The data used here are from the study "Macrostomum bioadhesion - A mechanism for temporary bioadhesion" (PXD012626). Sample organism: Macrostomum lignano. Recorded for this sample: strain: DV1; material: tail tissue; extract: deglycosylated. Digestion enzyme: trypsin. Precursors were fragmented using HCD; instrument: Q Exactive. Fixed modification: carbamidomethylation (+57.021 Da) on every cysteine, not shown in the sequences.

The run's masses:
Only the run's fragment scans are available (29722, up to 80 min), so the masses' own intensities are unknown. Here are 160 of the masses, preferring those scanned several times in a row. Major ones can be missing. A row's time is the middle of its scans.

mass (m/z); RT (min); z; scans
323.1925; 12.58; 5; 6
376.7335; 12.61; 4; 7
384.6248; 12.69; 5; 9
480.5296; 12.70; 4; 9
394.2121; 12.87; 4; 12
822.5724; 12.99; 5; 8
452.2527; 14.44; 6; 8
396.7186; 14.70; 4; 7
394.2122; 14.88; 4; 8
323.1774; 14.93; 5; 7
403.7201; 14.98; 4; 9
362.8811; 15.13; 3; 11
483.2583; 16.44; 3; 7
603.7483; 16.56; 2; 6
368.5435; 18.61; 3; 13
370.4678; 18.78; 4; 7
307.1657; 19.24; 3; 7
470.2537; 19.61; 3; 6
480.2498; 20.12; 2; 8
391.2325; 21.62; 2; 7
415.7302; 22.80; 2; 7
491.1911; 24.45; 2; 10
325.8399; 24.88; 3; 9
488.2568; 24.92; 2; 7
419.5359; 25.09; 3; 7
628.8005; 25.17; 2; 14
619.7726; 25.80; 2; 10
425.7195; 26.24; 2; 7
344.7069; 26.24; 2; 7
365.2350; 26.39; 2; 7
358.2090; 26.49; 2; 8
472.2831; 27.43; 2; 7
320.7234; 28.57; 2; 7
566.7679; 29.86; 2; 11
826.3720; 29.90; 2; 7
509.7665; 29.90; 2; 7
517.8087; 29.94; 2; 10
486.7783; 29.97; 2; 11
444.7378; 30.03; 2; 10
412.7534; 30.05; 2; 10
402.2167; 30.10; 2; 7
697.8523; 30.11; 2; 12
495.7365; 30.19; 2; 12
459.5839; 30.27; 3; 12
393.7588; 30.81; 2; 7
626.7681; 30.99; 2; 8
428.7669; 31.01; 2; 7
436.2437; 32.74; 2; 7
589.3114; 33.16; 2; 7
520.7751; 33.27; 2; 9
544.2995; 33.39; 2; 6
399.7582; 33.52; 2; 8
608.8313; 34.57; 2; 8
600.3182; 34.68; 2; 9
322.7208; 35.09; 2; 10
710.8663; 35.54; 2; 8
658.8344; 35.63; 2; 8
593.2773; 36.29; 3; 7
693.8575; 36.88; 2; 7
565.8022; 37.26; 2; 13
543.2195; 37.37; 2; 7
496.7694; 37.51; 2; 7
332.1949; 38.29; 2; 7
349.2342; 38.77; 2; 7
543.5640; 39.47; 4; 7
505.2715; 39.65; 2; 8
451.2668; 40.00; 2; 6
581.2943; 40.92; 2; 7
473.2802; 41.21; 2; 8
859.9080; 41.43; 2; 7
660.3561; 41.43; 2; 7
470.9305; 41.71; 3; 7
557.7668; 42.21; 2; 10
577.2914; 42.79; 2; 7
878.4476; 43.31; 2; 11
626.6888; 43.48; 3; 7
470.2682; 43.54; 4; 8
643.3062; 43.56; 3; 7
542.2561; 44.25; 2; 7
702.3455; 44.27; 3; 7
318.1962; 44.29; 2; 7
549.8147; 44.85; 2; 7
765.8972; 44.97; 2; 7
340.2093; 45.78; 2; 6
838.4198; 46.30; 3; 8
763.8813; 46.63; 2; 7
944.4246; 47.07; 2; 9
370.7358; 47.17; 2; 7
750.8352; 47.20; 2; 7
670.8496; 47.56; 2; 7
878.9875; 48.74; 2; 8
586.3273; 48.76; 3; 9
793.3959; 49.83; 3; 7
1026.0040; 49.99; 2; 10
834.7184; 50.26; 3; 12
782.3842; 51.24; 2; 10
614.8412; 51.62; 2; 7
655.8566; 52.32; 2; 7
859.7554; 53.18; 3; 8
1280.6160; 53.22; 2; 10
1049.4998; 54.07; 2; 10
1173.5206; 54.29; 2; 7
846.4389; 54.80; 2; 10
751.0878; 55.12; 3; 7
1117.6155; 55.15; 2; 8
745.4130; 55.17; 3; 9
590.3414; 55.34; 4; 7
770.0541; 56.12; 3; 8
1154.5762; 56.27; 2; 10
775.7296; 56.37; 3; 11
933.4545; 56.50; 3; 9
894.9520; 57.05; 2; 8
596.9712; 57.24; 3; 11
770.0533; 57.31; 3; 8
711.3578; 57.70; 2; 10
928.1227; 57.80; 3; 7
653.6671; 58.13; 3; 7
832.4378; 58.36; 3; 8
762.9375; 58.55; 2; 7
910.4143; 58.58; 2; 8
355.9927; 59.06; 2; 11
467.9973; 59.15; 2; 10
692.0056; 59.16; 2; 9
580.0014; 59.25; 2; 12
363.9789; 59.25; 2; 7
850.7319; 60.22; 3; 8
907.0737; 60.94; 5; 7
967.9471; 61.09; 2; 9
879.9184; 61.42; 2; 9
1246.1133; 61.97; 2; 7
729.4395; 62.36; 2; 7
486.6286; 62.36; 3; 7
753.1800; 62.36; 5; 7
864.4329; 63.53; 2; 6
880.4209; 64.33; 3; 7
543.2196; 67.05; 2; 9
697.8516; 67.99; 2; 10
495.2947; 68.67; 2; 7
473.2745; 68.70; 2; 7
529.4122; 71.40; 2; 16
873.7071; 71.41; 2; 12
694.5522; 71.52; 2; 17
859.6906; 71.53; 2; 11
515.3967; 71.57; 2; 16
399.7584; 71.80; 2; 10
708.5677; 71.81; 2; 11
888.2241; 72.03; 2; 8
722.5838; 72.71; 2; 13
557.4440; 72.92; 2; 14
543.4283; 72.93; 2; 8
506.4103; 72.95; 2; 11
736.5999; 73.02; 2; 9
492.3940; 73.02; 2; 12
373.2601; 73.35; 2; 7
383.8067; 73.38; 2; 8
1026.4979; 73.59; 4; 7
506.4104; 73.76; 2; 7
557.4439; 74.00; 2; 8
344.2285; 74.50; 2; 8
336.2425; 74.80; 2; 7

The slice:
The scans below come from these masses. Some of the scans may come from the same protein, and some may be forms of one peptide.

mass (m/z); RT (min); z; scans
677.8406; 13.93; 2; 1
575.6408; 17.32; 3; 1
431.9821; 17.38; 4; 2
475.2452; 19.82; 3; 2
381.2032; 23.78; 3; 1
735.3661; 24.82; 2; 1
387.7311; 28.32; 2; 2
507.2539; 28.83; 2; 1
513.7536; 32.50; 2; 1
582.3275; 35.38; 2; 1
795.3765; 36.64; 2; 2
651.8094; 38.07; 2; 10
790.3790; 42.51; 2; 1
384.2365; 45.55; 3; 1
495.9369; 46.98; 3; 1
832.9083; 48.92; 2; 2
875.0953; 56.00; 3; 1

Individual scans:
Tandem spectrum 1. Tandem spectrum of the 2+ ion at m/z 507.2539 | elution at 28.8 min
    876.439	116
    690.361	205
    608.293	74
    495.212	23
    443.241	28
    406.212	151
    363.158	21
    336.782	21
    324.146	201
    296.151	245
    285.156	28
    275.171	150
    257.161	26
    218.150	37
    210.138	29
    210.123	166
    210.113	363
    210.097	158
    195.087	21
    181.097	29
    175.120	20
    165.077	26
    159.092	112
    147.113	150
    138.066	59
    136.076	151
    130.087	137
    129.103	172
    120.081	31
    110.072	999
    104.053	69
Possible peptides:
* HWGGGIMGAK	near certain
Protein: 60S ribosomal protein L7a (BOX15_Mlig021648g1, A0A267FBS2)
Assignments:
y1+	147.113
y2+	218.150
y3+	275.171
y4+	406.212
y8+	690.361
y9+	876.439
b2+	324.146
b5+	495.212
b6+	608.293
y1-H2O+	129.103
y1-NH3+	130.087
y3-H2O+	257.161
b3-H2O+	363.158
a2+	296.151
int(GGGI)	285.156
imm. M	104.053
imm. H	110.072
imm. W	159.092

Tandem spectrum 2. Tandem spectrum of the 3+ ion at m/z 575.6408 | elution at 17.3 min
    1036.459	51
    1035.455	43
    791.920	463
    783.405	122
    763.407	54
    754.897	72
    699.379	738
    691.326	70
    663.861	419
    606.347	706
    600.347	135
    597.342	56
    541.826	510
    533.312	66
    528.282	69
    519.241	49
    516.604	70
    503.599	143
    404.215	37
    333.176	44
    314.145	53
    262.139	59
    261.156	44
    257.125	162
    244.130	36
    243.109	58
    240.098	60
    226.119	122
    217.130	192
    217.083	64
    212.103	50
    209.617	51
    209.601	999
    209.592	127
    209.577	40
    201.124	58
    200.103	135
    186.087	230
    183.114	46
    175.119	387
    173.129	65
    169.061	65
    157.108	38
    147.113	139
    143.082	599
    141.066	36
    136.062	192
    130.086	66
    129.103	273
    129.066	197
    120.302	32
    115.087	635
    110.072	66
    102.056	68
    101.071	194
Possible peptides:
* AAGQADEPTKRPNTIR	near certain
Protein: 60S ribosomal protein L7a (BOX15_Mlig021648g1, A0A267FBS2)
Assignments:
y1+	175.119
y5+	600.347
y9++	541.826
y10++	606.347
y11++	663.861
y12++	699.379
y13++	763.407
y14++	791.920
y14+++	528.282
b2+	143.082
b3+	200.103
y1-H2O+	157.108
y9-NH3++	533.312
y10-H2O++	597.342
y13-NH3++	754.897
y14-NH3++	783.405
a2+	115.087
int(AG)	129.066
int(GQ)	186.087
int(PN)	212.103
int(AGQ)	257.125
imm. Q	101.071
imm. E	102.056

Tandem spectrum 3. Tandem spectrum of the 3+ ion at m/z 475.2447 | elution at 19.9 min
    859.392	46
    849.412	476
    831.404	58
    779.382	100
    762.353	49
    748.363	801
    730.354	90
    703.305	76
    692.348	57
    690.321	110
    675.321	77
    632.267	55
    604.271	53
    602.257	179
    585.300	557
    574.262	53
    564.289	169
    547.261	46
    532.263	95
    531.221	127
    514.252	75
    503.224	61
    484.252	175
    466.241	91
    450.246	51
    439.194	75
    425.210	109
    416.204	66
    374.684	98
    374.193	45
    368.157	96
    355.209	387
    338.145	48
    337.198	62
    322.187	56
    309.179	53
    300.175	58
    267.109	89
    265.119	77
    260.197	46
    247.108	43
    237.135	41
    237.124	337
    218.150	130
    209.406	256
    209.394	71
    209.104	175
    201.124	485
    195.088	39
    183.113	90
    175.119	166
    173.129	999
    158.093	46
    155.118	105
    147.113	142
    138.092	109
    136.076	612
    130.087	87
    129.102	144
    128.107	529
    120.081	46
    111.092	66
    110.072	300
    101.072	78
Possible peptides:
* VHHGTISQNQFR	near certain
Protein: EF-hand domain-containing protein (BOX15_Mlig010687g4, A0A267FV21)
Assignments:
y1+	175.119
y2+	322.187
y3+	450.246
y4+	564.289
y5+	692.348
y6+	779.382
b2+	237.135
b3+	374.193
b5+	532.263
y1-NH3+	158.093
y4-NH3+	547.261
y5-NH3+	675.321
y6-NH3+	762.353
y10-H2O++	585.300
b5-H2O+	514.252
imm. Q	101.072
imm. H	110.072
imm. F	120.081

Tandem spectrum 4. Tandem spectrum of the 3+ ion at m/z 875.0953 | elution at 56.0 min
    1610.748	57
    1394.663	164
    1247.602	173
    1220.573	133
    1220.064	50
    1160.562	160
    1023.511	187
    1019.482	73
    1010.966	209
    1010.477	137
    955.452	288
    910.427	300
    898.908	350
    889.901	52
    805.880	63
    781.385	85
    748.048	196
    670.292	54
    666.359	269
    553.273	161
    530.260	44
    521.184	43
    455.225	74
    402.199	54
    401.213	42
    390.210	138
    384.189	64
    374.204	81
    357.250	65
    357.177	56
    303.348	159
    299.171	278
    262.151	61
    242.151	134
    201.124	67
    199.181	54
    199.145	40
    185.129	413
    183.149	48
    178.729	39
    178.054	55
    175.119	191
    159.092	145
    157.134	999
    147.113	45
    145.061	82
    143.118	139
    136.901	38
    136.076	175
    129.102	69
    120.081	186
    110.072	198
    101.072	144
Possible peptides:
* ALSGSGLQLGESEFSHLEDLYQSR	near certain
Protein: EF-hand domain-containing protein (BOX15_Mlig010687g4, A0A267FV21)
Assignments:
y1+	175.119
y2+	262.151
y3+	390.210
y4+	553.273
y5+	666.359
y6+	781.385
y7+	910.427
y8+	1023.511
y9+	1160.562
y10+	1247.602
y11+	1394.663
y13+	1610.748
y13++	805.880
y15++	898.908
y16++	955.452
y17++	1019.482
b2+	185.129
y15-H2O++	889.901
y17-H2O++	1010.477
y17-NH3++	1010.966
b6-H2O+	455.225
a2+	157.134
int(SG)	145.061
int(LS)	201.124
int(LQ)	242.151
int(GLQ)	299.171
imm. Q	101.072
imm. H	110.072
imm. F	120.081
imm. Y	136.076

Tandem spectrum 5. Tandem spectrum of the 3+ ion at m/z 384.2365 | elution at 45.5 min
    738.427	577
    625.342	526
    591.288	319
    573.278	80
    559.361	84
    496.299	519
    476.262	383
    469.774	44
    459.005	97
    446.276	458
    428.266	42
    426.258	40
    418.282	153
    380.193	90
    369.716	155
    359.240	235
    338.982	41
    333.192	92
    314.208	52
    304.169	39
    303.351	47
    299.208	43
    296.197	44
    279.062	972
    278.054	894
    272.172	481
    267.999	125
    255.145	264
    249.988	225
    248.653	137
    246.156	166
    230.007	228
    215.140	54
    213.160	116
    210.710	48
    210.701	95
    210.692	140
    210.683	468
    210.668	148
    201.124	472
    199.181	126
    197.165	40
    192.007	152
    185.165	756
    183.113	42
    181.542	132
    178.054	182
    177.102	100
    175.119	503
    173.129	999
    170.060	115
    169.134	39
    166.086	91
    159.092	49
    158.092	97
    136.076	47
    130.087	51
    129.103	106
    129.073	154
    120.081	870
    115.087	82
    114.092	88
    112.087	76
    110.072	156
Possible peptides:
* VLSLLEHLAR	near certain
Protein: EF-hand domain-containing protein (BOX15_Mlig010687g4, A0A267FV21)
Assignments:
y1+	175.119
y2+	246.156
y3+	359.240
y4+	496.299
y4++	248.653
y5+	625.342
y6+	738.427
y6++	369.716
y7++	426.258
y8++	469.774
b2+	213.160
y1-NH3+	158.092
y5-H2O++	304.169
a2+	185.165
int(LSL-H2O)	296.197
int(LSL)	314.208
int(LEH)	380.193
imm. H	110.072
imm. R-NH3	112.087

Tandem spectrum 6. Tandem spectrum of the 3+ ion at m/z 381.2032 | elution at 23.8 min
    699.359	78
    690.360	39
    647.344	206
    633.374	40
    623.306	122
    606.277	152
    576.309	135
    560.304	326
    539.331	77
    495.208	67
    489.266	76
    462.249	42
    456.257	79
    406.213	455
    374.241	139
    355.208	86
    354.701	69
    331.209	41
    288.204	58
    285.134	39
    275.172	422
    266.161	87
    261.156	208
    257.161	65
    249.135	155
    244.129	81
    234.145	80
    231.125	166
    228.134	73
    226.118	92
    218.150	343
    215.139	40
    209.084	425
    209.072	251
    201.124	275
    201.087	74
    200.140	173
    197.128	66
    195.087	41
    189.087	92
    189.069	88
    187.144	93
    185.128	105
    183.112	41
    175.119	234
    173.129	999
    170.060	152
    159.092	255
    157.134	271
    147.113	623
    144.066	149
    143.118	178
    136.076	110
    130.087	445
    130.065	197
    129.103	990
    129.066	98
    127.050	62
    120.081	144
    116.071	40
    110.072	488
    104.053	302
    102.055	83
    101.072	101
Against scan 1, this peptide measures about 128.09 Da heavier. Recurring here: scan 1's y1+, y2+, y3+, y4+ and y8+. Moved by the same mass: scan 1's b5+ to 623.306 (b6+ here).
Possible peptides:
* KHWGGGIMGAK	near certain
Protein: 60S ribosomal protein L7a (BOX15_Mlig021648g1, A0A267FBS2)
Assignments:
y1+	147.113
y2+	218.150
y3+	275.172
y4+	406.213
y8+	690.360
b2+	266.161
b6+	623.306
y1-H2O+	129.103
y1-NH3+	130.087
y2-H2O+	200.140
y2-NH3+	201.124
y3-H2O+	257.161
b2-NH3+	249.135
b6-NH3+	606.277
int(GGI)	228.134
imm. M	104.053
imm. H	110.072
imm. W	159.092

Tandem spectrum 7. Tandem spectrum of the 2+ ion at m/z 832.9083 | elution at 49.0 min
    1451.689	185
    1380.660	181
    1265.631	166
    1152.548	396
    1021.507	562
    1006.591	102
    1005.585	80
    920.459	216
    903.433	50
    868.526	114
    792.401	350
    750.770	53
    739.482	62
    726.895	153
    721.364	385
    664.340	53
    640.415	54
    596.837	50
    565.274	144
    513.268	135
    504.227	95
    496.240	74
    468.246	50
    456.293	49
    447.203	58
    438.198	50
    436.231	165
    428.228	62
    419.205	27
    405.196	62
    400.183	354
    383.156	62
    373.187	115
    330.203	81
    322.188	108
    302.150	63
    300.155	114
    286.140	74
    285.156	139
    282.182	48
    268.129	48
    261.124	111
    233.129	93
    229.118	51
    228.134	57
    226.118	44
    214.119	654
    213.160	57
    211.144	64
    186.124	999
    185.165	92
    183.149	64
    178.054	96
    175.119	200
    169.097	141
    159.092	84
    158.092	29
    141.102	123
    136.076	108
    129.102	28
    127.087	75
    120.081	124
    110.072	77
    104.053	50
Possible peptides:
* NVADLMTQAGVENFR	near certain
Protein: Heat shock factor binding protein 1 (A0A1I8FHN8)
Assignments:
y1+	175.119
y2+	322.188
y3+	436.231
y4+	565.274
y5+	664.340
y6+	721.364
y7+	792.401
y8+	920.459
y9+	1021.507
y10+	1152.548
y11+	1265.631
y12+	1380.660
y13+	1451.689
b2+	214.119
b3+	285.156
b4+	400.183
b5+	513.268
y1-NH3+	158.092
y3-NH3+	419.205
y8-NH3+	903.433
b3-NH3+	268.129
b4-NH3+	383.156
b5-NH3+	496.240
a2+	186.124
int(AGV)	228.134
int(DL)	229.118
int(VAD)	286.140
int(ADL)	300.155
imm. M	104.053
imm. F	120.081

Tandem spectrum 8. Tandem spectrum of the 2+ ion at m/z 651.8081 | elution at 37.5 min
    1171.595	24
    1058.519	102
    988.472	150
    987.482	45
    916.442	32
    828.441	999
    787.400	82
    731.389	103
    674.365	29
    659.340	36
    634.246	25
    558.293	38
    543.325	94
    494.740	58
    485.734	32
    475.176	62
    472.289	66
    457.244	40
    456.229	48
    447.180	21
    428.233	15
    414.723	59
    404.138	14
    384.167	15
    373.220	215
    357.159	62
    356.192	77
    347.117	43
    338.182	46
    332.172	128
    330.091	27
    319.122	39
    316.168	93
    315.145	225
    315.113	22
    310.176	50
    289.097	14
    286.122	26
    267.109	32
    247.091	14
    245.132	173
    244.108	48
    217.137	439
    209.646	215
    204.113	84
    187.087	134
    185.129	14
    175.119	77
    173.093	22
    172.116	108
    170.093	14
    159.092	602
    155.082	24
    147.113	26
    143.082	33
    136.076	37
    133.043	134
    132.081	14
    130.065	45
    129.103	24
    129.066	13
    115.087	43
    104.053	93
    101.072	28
Possible peptides: none found
Several fragments fit a peptide of similar m/z: MLAAEGATTFYK, charge 2, m/z 651.82; its peaks: y1+ 147.113, b2+ 245.132, y2+ 310.176, b3+ 316.168, y3+ 457.244, y4+ 558.293, y5+ 659.340, y7+ 787.400, y8+ 916.442, y9+ 987.482, y10+ 1058.519, y11+ 1171.595

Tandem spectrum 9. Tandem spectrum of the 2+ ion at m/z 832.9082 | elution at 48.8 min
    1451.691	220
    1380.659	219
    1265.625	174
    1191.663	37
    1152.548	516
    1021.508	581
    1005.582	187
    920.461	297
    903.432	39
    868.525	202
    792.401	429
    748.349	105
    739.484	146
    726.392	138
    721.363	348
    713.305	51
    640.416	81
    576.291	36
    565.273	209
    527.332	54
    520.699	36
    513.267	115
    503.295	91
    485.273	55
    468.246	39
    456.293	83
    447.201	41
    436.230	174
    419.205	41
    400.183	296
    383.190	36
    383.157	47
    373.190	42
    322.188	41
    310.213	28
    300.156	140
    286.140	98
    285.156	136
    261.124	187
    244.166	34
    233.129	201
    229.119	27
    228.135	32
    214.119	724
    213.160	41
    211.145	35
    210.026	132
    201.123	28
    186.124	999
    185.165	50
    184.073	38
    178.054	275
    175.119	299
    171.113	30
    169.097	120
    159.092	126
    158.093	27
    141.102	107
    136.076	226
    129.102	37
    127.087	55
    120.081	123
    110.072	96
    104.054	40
Same precursor as scan 7 and at about the same time. The peaks in common include that scan's y6+, y7+, y8+, y9+, y10+, y11+, y12+ and y13+.
Possible peptides:
* NVADLMTQAGVENFR	near certain
Protein: Heat shock factor binding protein 1 (A0A1I8FHN8)
Assignments:
y1+	175.119
y2+	322.188
y3+	436.230
y4+	565.273
y6+	721.363
y7+	792.401
y8+	920.461
y9+	1021.508
y10+	1152.548
y11+	1265.625
y12+	1380.659
y13+	1451.691
b2+	214.119
b3+	285.156
b4+	400.183
b5+	513.267
y1-NH3+	158.093
y3-NH3+	419.205
y8-NH3+	903.432
b4-NH3+	383.157
a2+	186.124
a5+	485.273
int(VA)	171.113
int(DL-CO)	201.123
int(AGV)	228.135
int(DL)	229.119
int(VAD)	286.140
int(ADL)	300.156
imm. M	104.054
imm. F	120.081

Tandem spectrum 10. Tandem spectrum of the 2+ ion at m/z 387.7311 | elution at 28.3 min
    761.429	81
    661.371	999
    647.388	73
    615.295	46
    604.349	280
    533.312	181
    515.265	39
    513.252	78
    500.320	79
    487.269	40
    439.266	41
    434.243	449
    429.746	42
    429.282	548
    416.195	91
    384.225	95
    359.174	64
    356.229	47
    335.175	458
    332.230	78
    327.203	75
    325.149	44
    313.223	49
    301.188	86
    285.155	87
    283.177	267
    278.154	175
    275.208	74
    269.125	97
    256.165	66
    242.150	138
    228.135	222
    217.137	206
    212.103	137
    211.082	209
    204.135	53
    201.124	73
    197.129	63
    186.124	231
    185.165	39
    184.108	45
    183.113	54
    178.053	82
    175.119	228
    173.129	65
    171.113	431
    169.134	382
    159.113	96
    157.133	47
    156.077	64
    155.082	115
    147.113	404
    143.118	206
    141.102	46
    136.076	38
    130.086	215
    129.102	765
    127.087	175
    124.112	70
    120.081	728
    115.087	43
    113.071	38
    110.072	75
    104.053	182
Possible peptides:
* LGAVVGMK	near certain
Protein: 60S ribosomal protein L7a (BOX15_Mlig021648g1, A0A267FBS2)
Assignments:
y1+	147.113
y2+	278.154
y3+	335.175
y4+	434.243
y5+	533.312
y6+	604.349
y7+	661.371
b2+	171.113
b3+	242.150
y1-H2O+	129.102
y1-NH3+	130.086
a2+	143.118
int(GAV)	228.135
int(VVG)	256.165
int(GAVV)	327.203
imm. M	104.053

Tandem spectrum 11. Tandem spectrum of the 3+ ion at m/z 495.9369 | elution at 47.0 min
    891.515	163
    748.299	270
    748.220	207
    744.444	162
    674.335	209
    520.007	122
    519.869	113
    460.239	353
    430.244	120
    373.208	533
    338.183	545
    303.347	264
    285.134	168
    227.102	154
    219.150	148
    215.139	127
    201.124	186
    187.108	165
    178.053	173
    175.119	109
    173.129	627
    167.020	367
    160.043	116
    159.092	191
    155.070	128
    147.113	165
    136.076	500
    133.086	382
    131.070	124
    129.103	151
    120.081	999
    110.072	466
Possible peptides:
* SLHFLTLDVSPEK	very likely
Protein: EF-hand domain-containing protein (BOX15_Mlig010687g4, A0A267FV21)
Assignments:
y1+	147.113
y3+	373.208
y3++	187.108
y4+	460.239
y6+	674.335
b2+	201.124
b3+	338.183
y1-H2O+	129.103
a2+	173.129
int(LT)	215.139
int(PE)	227.102
int(HF)	285.134
imm. H	110.072
imm. F	120.081

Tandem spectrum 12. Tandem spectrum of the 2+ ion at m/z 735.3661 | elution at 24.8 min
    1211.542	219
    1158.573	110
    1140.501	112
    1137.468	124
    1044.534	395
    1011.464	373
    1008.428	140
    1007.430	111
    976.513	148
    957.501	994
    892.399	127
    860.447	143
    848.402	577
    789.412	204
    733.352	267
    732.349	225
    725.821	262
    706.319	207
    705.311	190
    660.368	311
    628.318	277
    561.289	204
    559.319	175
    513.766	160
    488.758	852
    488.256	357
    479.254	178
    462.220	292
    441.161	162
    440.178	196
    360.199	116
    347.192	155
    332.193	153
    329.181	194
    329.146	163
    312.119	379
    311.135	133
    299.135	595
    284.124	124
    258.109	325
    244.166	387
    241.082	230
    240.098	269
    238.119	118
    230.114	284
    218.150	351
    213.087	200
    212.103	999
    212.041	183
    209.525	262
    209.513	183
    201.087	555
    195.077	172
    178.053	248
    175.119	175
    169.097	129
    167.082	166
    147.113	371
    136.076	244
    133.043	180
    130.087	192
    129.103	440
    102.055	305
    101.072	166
Possible peptides:
* VDPNSPAETGGLGQK	near certain
Protein: PDZ domain-containing protein (BOX15_Mlig006562g2, A0A267DHF9)
Assignments:
y1+	147.113
y3+	332.193
y6+	559.319
y7+	660.368
y8+	789.412
y9+	860.447
y10+	957.501
y10++	479.254
y11+	1044.534
y12+	1158.573
y13++	628.318
y1-H2O+	129.103
y1-NH3+	130.087
y11-H2O++	513.766
b11-NH3+	1008.428
int(PNS)	299.135
int(TGGL)	329.181
imm. Q	101.072
imm. E	102.055
Probable second peptide in the scan: QEAEYGTEVDEAK, charge 2, m/z 734.83; its peaks: y2+ 218.150, b2+ 258.109, b3+ 329.146, y3+ 347.192, y4+ 462.220, y5+ 561.289, y8+ 848.402, b9+ 1007.430, y9+ 1011.464, y10+ 1140.501, y11+ 1211.542

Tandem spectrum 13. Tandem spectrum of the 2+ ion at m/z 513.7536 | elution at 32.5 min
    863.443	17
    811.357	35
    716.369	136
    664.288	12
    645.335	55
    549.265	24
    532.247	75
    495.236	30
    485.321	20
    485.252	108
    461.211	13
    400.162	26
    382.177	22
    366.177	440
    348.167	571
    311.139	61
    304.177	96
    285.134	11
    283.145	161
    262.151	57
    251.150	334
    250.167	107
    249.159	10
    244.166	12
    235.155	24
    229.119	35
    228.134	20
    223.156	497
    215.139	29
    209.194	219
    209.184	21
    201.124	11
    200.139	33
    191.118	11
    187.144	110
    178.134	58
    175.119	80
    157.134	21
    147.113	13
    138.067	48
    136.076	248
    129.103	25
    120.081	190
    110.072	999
Possible peptides:
* YFAIANGDR	near certain
Protein: WSC domain-containing protein (BOX15_Mlig009330g1, A0A267E4T1)
Assignments:
y1+	175.119
y4+	461.211
y5+	532.247
y6+	645.335
y7+	716.369
y8+	863.443
b2+	311.139
b3+	382.177
a2+	283.145
imm. F	120.081
imm. Y	136.076

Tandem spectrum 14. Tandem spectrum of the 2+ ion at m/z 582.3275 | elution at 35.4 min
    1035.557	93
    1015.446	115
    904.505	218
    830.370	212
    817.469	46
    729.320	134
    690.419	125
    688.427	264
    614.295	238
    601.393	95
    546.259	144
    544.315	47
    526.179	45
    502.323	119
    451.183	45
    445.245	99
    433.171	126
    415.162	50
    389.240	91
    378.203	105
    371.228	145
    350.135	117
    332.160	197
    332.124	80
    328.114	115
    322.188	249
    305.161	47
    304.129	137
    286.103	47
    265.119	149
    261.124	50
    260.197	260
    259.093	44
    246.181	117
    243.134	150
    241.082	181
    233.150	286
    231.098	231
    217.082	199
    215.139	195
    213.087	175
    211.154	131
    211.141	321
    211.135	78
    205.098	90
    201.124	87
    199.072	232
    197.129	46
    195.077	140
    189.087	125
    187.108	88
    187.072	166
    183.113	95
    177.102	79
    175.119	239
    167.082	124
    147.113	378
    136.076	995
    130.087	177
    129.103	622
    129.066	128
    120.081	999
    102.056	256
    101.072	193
Possible peptides:
* KMDVPYAIVK	near certain
Protein: 60S ribosomal protein L7a (BOX15_Mlig021648g1, A0A267FBS2)
Assignments:
y1+	147.113
y2+	246.181
y6+	690.419
y9+	1035.557
y1-H2O+	129.103
y1-NH3+	130.087
imm. Y	136.076
Probable second peptide in the scan: FGQTDYEFR, charge 2, m/z 581.76; its peaks: y1+ 175.119, b2+ 205.098, y2+ 322.188, y4+ 614.295, y5+ 729.320, y6+ 830.370, y8+ 1015.446

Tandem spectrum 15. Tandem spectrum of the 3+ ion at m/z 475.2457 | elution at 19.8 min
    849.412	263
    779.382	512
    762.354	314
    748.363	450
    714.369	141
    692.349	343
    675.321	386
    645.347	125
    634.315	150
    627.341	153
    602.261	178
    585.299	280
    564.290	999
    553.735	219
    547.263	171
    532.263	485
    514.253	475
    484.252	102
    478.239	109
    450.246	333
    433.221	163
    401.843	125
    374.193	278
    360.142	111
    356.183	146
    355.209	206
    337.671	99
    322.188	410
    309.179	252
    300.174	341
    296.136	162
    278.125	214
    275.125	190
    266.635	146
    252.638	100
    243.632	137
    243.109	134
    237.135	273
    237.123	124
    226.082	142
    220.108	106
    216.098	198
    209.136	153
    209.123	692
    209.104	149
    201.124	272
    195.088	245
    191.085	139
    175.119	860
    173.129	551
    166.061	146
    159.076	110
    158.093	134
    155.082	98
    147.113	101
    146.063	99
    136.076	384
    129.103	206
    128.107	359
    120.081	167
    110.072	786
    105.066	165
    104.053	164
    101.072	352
Same precursor as scan 3 and at about the same time. The peaks in common include scan 3's b3+, b5+, y1+, y2+, y3+, y4+, y5+ and y6+.
Possible peptides:
* VHHGTISQNQFR	near certain
Protein: EF-hand domain-containing protein (BOX15_Mlig010687g4, A0A267FV21)
Assignments:
y1+	175.119
y2+	322.188
y3+	450.246
y4+	564.290
y5+	692.349
y6+	779.382
b2+	237.135
b3+	374.193
b5+	532.263
b5++	266.635
b6+	645.347
y1-NH3+	158.093
y3-NH3+	433.221
y4-NH3+	547.263
y5-NH3+	675.321
y6-NH3+	762.354
y10-H2O++	585.299
b3-H2O+	356.183
b5-H2O+	514.253
b6-H2O+	627.341
b7-H2O+	714.369
int(GT)	159.076
int(IS-CO)	173.129
int(HG)	195.088
int(IS)	201.124
int(SQ)	216.098
int(QN)	243.109
int(HH)	275.125
int(HGT-H2O)	278.125
int(HGT)	296.136
imm. Q	101.072
imm. H	110.072
imm. F	120.081

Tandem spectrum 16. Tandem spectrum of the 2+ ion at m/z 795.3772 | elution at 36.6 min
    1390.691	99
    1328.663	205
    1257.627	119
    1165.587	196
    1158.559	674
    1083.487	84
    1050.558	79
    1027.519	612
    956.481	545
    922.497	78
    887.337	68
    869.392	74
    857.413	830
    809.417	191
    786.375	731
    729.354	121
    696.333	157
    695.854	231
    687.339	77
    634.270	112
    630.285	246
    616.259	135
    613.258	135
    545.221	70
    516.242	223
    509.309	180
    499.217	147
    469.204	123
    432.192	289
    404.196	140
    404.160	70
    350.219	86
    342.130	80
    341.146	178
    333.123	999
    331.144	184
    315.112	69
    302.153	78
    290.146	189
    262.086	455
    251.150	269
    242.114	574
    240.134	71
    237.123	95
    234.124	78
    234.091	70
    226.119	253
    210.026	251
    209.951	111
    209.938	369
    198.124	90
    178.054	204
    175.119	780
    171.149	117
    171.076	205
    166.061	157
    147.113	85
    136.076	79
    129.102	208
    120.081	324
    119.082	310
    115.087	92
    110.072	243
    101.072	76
Possible peptides:
* TCAVMAVAGVNPEDR	near certain
Protein: 60S ribosomal protein L7a (BOX15_Mlig021648g1, A0A267FBS2)
Assignments:
y1+	175.119
y2+	290.146
y4+	516.242
y5+	630.285
y6+	729.354
y7+	786.375
y8+	857.413
y9+	956.481
y10+	1027.519
y11+	1158.559
y12+	1257.627
y13+	1328.663
b2+	262.086
b3+	333.123
b4+	432.192
b6+	634.270
y4-NH3+	499.217
y5-NH3+	613.258
b3-H2O+	315.112
b5-H2O+	545.221
b6-H2O+	616.259
a2+	234.091
a4+	404.196
int(AVM)	302.153
int(CAV)	331.144
int(NPE)	341.146
int(PED)	342.130

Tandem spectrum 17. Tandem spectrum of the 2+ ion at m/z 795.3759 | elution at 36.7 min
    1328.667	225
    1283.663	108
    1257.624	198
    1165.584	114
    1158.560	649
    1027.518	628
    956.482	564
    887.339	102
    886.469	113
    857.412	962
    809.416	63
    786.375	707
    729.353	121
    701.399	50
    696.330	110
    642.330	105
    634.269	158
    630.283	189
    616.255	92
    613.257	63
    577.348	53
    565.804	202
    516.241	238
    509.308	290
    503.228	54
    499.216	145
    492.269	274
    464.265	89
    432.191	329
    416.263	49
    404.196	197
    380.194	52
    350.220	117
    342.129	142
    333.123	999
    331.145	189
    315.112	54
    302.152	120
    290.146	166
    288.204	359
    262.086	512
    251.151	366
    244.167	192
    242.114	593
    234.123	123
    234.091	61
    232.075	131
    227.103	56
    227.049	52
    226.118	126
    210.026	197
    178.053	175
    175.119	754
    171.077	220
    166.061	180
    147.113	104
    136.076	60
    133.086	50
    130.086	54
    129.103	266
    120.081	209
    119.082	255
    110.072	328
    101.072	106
Same precursor as scan 16 and at about the same time. The peaks in common include that scan's y6+, y7+, y8+, y9+, y10+, y11+, y12+ and y13+.
Possible peptides:
* TCAVMAVAGVNPEDR	near certain
Protein: 60S ribosomal protein L7a (BOX15_Mlig021648g1, A0A267FBS2)
Assignments:
y1+	175.119
y2+	290.146
y4+	516.241
y5+	630.283
y6+	729.353
y7+	786.375
y8+	857.412
y9+	956.482
y10+	1027.518
y11+	1158.560
y12+	1257.624
y13+	1328.667
b2+	262.086
b3+	333.123
b4+	432.191
b6+	634.269
y4-NH3+	499.216
y5-NH3+	613.257
b3-H2O+	315.112
b6-H2O+	616.255
a2+	234.091
a4+	404.196
int(PE)	227.103
int(CA)	232.075
int(AVM)	302.152
int(CAV)	331.145
int(PED)	342.129

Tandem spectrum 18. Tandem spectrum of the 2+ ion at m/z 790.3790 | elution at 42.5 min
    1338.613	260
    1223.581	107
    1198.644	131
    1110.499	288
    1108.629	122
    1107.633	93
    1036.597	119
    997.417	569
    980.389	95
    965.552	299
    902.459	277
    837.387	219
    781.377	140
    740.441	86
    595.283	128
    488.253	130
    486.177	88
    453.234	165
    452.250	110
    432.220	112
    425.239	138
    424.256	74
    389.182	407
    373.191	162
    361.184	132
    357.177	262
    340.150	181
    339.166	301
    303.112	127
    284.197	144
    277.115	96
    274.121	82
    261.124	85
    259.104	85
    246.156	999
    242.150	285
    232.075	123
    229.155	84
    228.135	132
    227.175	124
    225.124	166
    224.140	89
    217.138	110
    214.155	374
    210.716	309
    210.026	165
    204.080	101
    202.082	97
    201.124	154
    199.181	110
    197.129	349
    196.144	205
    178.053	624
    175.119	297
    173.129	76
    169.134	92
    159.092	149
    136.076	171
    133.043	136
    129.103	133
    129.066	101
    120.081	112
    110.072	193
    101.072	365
Possible peptides:
* QLDLLCNQYADAR	near certain
Protein: EF-hand domain-containing protein (BOX15_Mlig010687g4, A0A267FV21)
Assignments:
y1+	175.119
y2+	246.156
y3+	361.184
y4+	432.220
y5+	595.283
y7+	837.387
y8+	997.417
y9+	1110.499
y10+	1223.581
y11+	1338.613
b2+	242.150
b3+	357.177
y8-NH3+	980.389
b2-H2O+	224.140
b2-NH3+	225.124
b3-H2O+	339.166
b3-NH3+	340.150
b4-H2O+	452.250
b4-NH3+	453.234
a1+	101.072
a2+	214.155
precursor-H2O++	781.377
int(LL-CO)	199.181
int(LL)	227.175
int(LC)	274.121
imm. C(cam)	133.043
imm. Y	136.076

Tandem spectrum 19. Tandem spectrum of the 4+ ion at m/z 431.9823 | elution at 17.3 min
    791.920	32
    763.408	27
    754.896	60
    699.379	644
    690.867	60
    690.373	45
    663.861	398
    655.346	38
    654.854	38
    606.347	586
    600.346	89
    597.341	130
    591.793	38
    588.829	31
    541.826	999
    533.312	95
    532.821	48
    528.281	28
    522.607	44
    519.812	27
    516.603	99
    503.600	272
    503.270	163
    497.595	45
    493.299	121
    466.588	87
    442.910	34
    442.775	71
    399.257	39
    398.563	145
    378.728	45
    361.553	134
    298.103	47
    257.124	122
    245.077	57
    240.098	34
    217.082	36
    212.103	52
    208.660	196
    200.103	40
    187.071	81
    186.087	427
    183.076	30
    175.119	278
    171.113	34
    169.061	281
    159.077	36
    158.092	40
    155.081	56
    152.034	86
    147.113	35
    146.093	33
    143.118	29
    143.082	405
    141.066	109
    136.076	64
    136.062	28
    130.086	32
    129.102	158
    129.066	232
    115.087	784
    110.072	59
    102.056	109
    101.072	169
Same neutral mass as scan 2, at another charge and at about the same time. Recurring here: that scan's y5+, y9++, y10++, y11++, y12++, y13++, y14++ and y14+++.
Possible peptides:
* AAGQADEPTKRPNTIR	near certain
Protein: 60S ribosomal protein L7a (BOX15_Mlig021648g1, A0A267FBS2)
Assignments:
y1+	175.119
y5+	600.346
y6++	378.728
y7++	442.775
y8++	493.299
y9++	541.826
y9+++	361.553
y10++	606.347
y11++	663.861
y11+++	442.910
y12++	699.379
y12+++	466.588
y13++	763.408
y14++	791.920
y14+++	528.281
b2+	143.082
b3+	200.103
y1-NH3+	158.092
y9-H2O++	532.821
y9-NH3++	533.312
y10-H2O++	597.341
y11-H2O++	654.854
y11-NH3++	655.346
y12-H2O++	690.373
y12-NH3++	690.867
y13-NH3++	754.896
a2+	115.087
int(AG)	129.066
int(AD-CO)	159.077
int(GQ)	186.087
int(AD)	187.071
int(PN)	212.103
int(DE-CO)	217.082
int(DE)	245.077
int(AGQ)	257.124
imm. Q	101.072
imm. E	102.056

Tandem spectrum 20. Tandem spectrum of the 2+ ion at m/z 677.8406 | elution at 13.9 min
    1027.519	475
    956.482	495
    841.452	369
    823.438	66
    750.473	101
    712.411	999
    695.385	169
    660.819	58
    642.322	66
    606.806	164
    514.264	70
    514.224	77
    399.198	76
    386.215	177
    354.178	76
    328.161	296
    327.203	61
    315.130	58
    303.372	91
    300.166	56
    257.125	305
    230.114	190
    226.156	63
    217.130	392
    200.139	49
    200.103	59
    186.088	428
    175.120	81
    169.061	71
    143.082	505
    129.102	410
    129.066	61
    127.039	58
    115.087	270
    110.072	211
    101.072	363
Compared with scan 19, the neutral mass is about 370.23 Da lighter. The peaks in common include scan 19's b2+ and b3+. Shifted by that mass, divided by the ion's charge: scan 19's y5+ to 230.114 (y2+ here), y12++ to 514.264 (y9++ here), y14++ to 606.806 (y11++ here).
Possible peptides:
* AAGQADEPTKRPN	near certain
Protein: 60S ribosomal protein L7a (BOX15_Mlig021648g1, A0A267FBS2)
Assignments:
y2+	230.114
y3+	386.215
y6+	712.411
y7+	841.452
y8+	956.482
y9+	1027.519
y9++	514.264
y11++	606.806
y12++	642.322
b2+	143.082
b3+	200.103
b4+	328.161
b5+	399.198
b6+	514.224
y6-NH3+	695.385
y7-H2O+	823.438
a2+	115.087
a4+	300.166
int(AG)	129.066
int(GQ)	186.088
int(AGQ)	257.125
int(QAD)	315.130
int(PTK)	327.203
imm. Q	101.072

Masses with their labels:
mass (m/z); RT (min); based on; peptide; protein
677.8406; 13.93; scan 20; AAGQADEPTKRPN; 60S ribosomal protein L7a (A0A267FBS2)
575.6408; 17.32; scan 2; AAGQADEPTKRPNTIR; 60S ribosomal protein L7a (A0A267FBS2)
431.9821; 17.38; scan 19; AAGQADEPTKRPNTIR; 60S ribosomal protein L7a (A0A267FBS2)
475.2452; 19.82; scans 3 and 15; VHHGTISQNQFR; EF-hand domain-containing protein (A0A267FV21)
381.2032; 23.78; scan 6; KHWGGGIMGAK; 60S ribosomal protein L7a (A0A267FBS2)
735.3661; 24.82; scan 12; VDPNSPAETGGLGQK; PDZ domain-containing protein (A0A267DHF9)
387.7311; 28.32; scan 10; LGAVVGMK; 60S ribosomal protein L7a (A0A267FBS2)
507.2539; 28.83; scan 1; HWGGGIMGAK; 60S ribosomal protein L7a (A0A267FBS2)
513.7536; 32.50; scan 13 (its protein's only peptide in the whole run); YFAIANGDR; WSC domain-containing protein (A0A267E4T1) (rests on one peptide)
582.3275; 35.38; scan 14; KMDVPYAIVK; 60S ribosomal protein L7a (A0A267FBS2)
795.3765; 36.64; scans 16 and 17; TCAVMAVAGVNPEDR; 60S ribosomal protein L7a (A0A267FBS2)
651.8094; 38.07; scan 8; unknown; -
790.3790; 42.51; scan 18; QLDLLCNQYADAR; EF-hand domain-containing protein (A0A267FV21)
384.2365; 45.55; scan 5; VLSLLEHLAR; EF-hand domain-containing protein (A0A267FV21)
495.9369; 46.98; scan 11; SLHFLTLDVSPEK; EF-hand domain-containing protein (A0A267FV21)
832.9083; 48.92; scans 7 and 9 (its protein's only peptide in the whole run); NVADLMTQAGVENFR; Heat shock factor binding protein 1 (A0A1I8FHN8) (rests on one peptide)
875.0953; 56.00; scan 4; ALSGSGLQLGESEFSHLEDLYQSR; EF-hand domain-containing protein (A0A267FV21)

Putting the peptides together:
- Scans 1, 2, 6, 10, 14, 16, 17, 19 and 20: 7 peptides of 60S ribosomal protein L7a (BOX15_Mlig021648g1, A0A267FBS2). These scans cover residues 126-141, 180-189, 194-216 and 239-249 of its 270 residues.
- Scans 3, 4, 5, 11, 15 and 18: 5 peptides of EF-hand domain-containing protein (BOX15_Mlig010687g4, A0A267FV21). These scans cover residues 125-134, 407-419, 547-559, 770-793 and 875-886 of its 940 residues.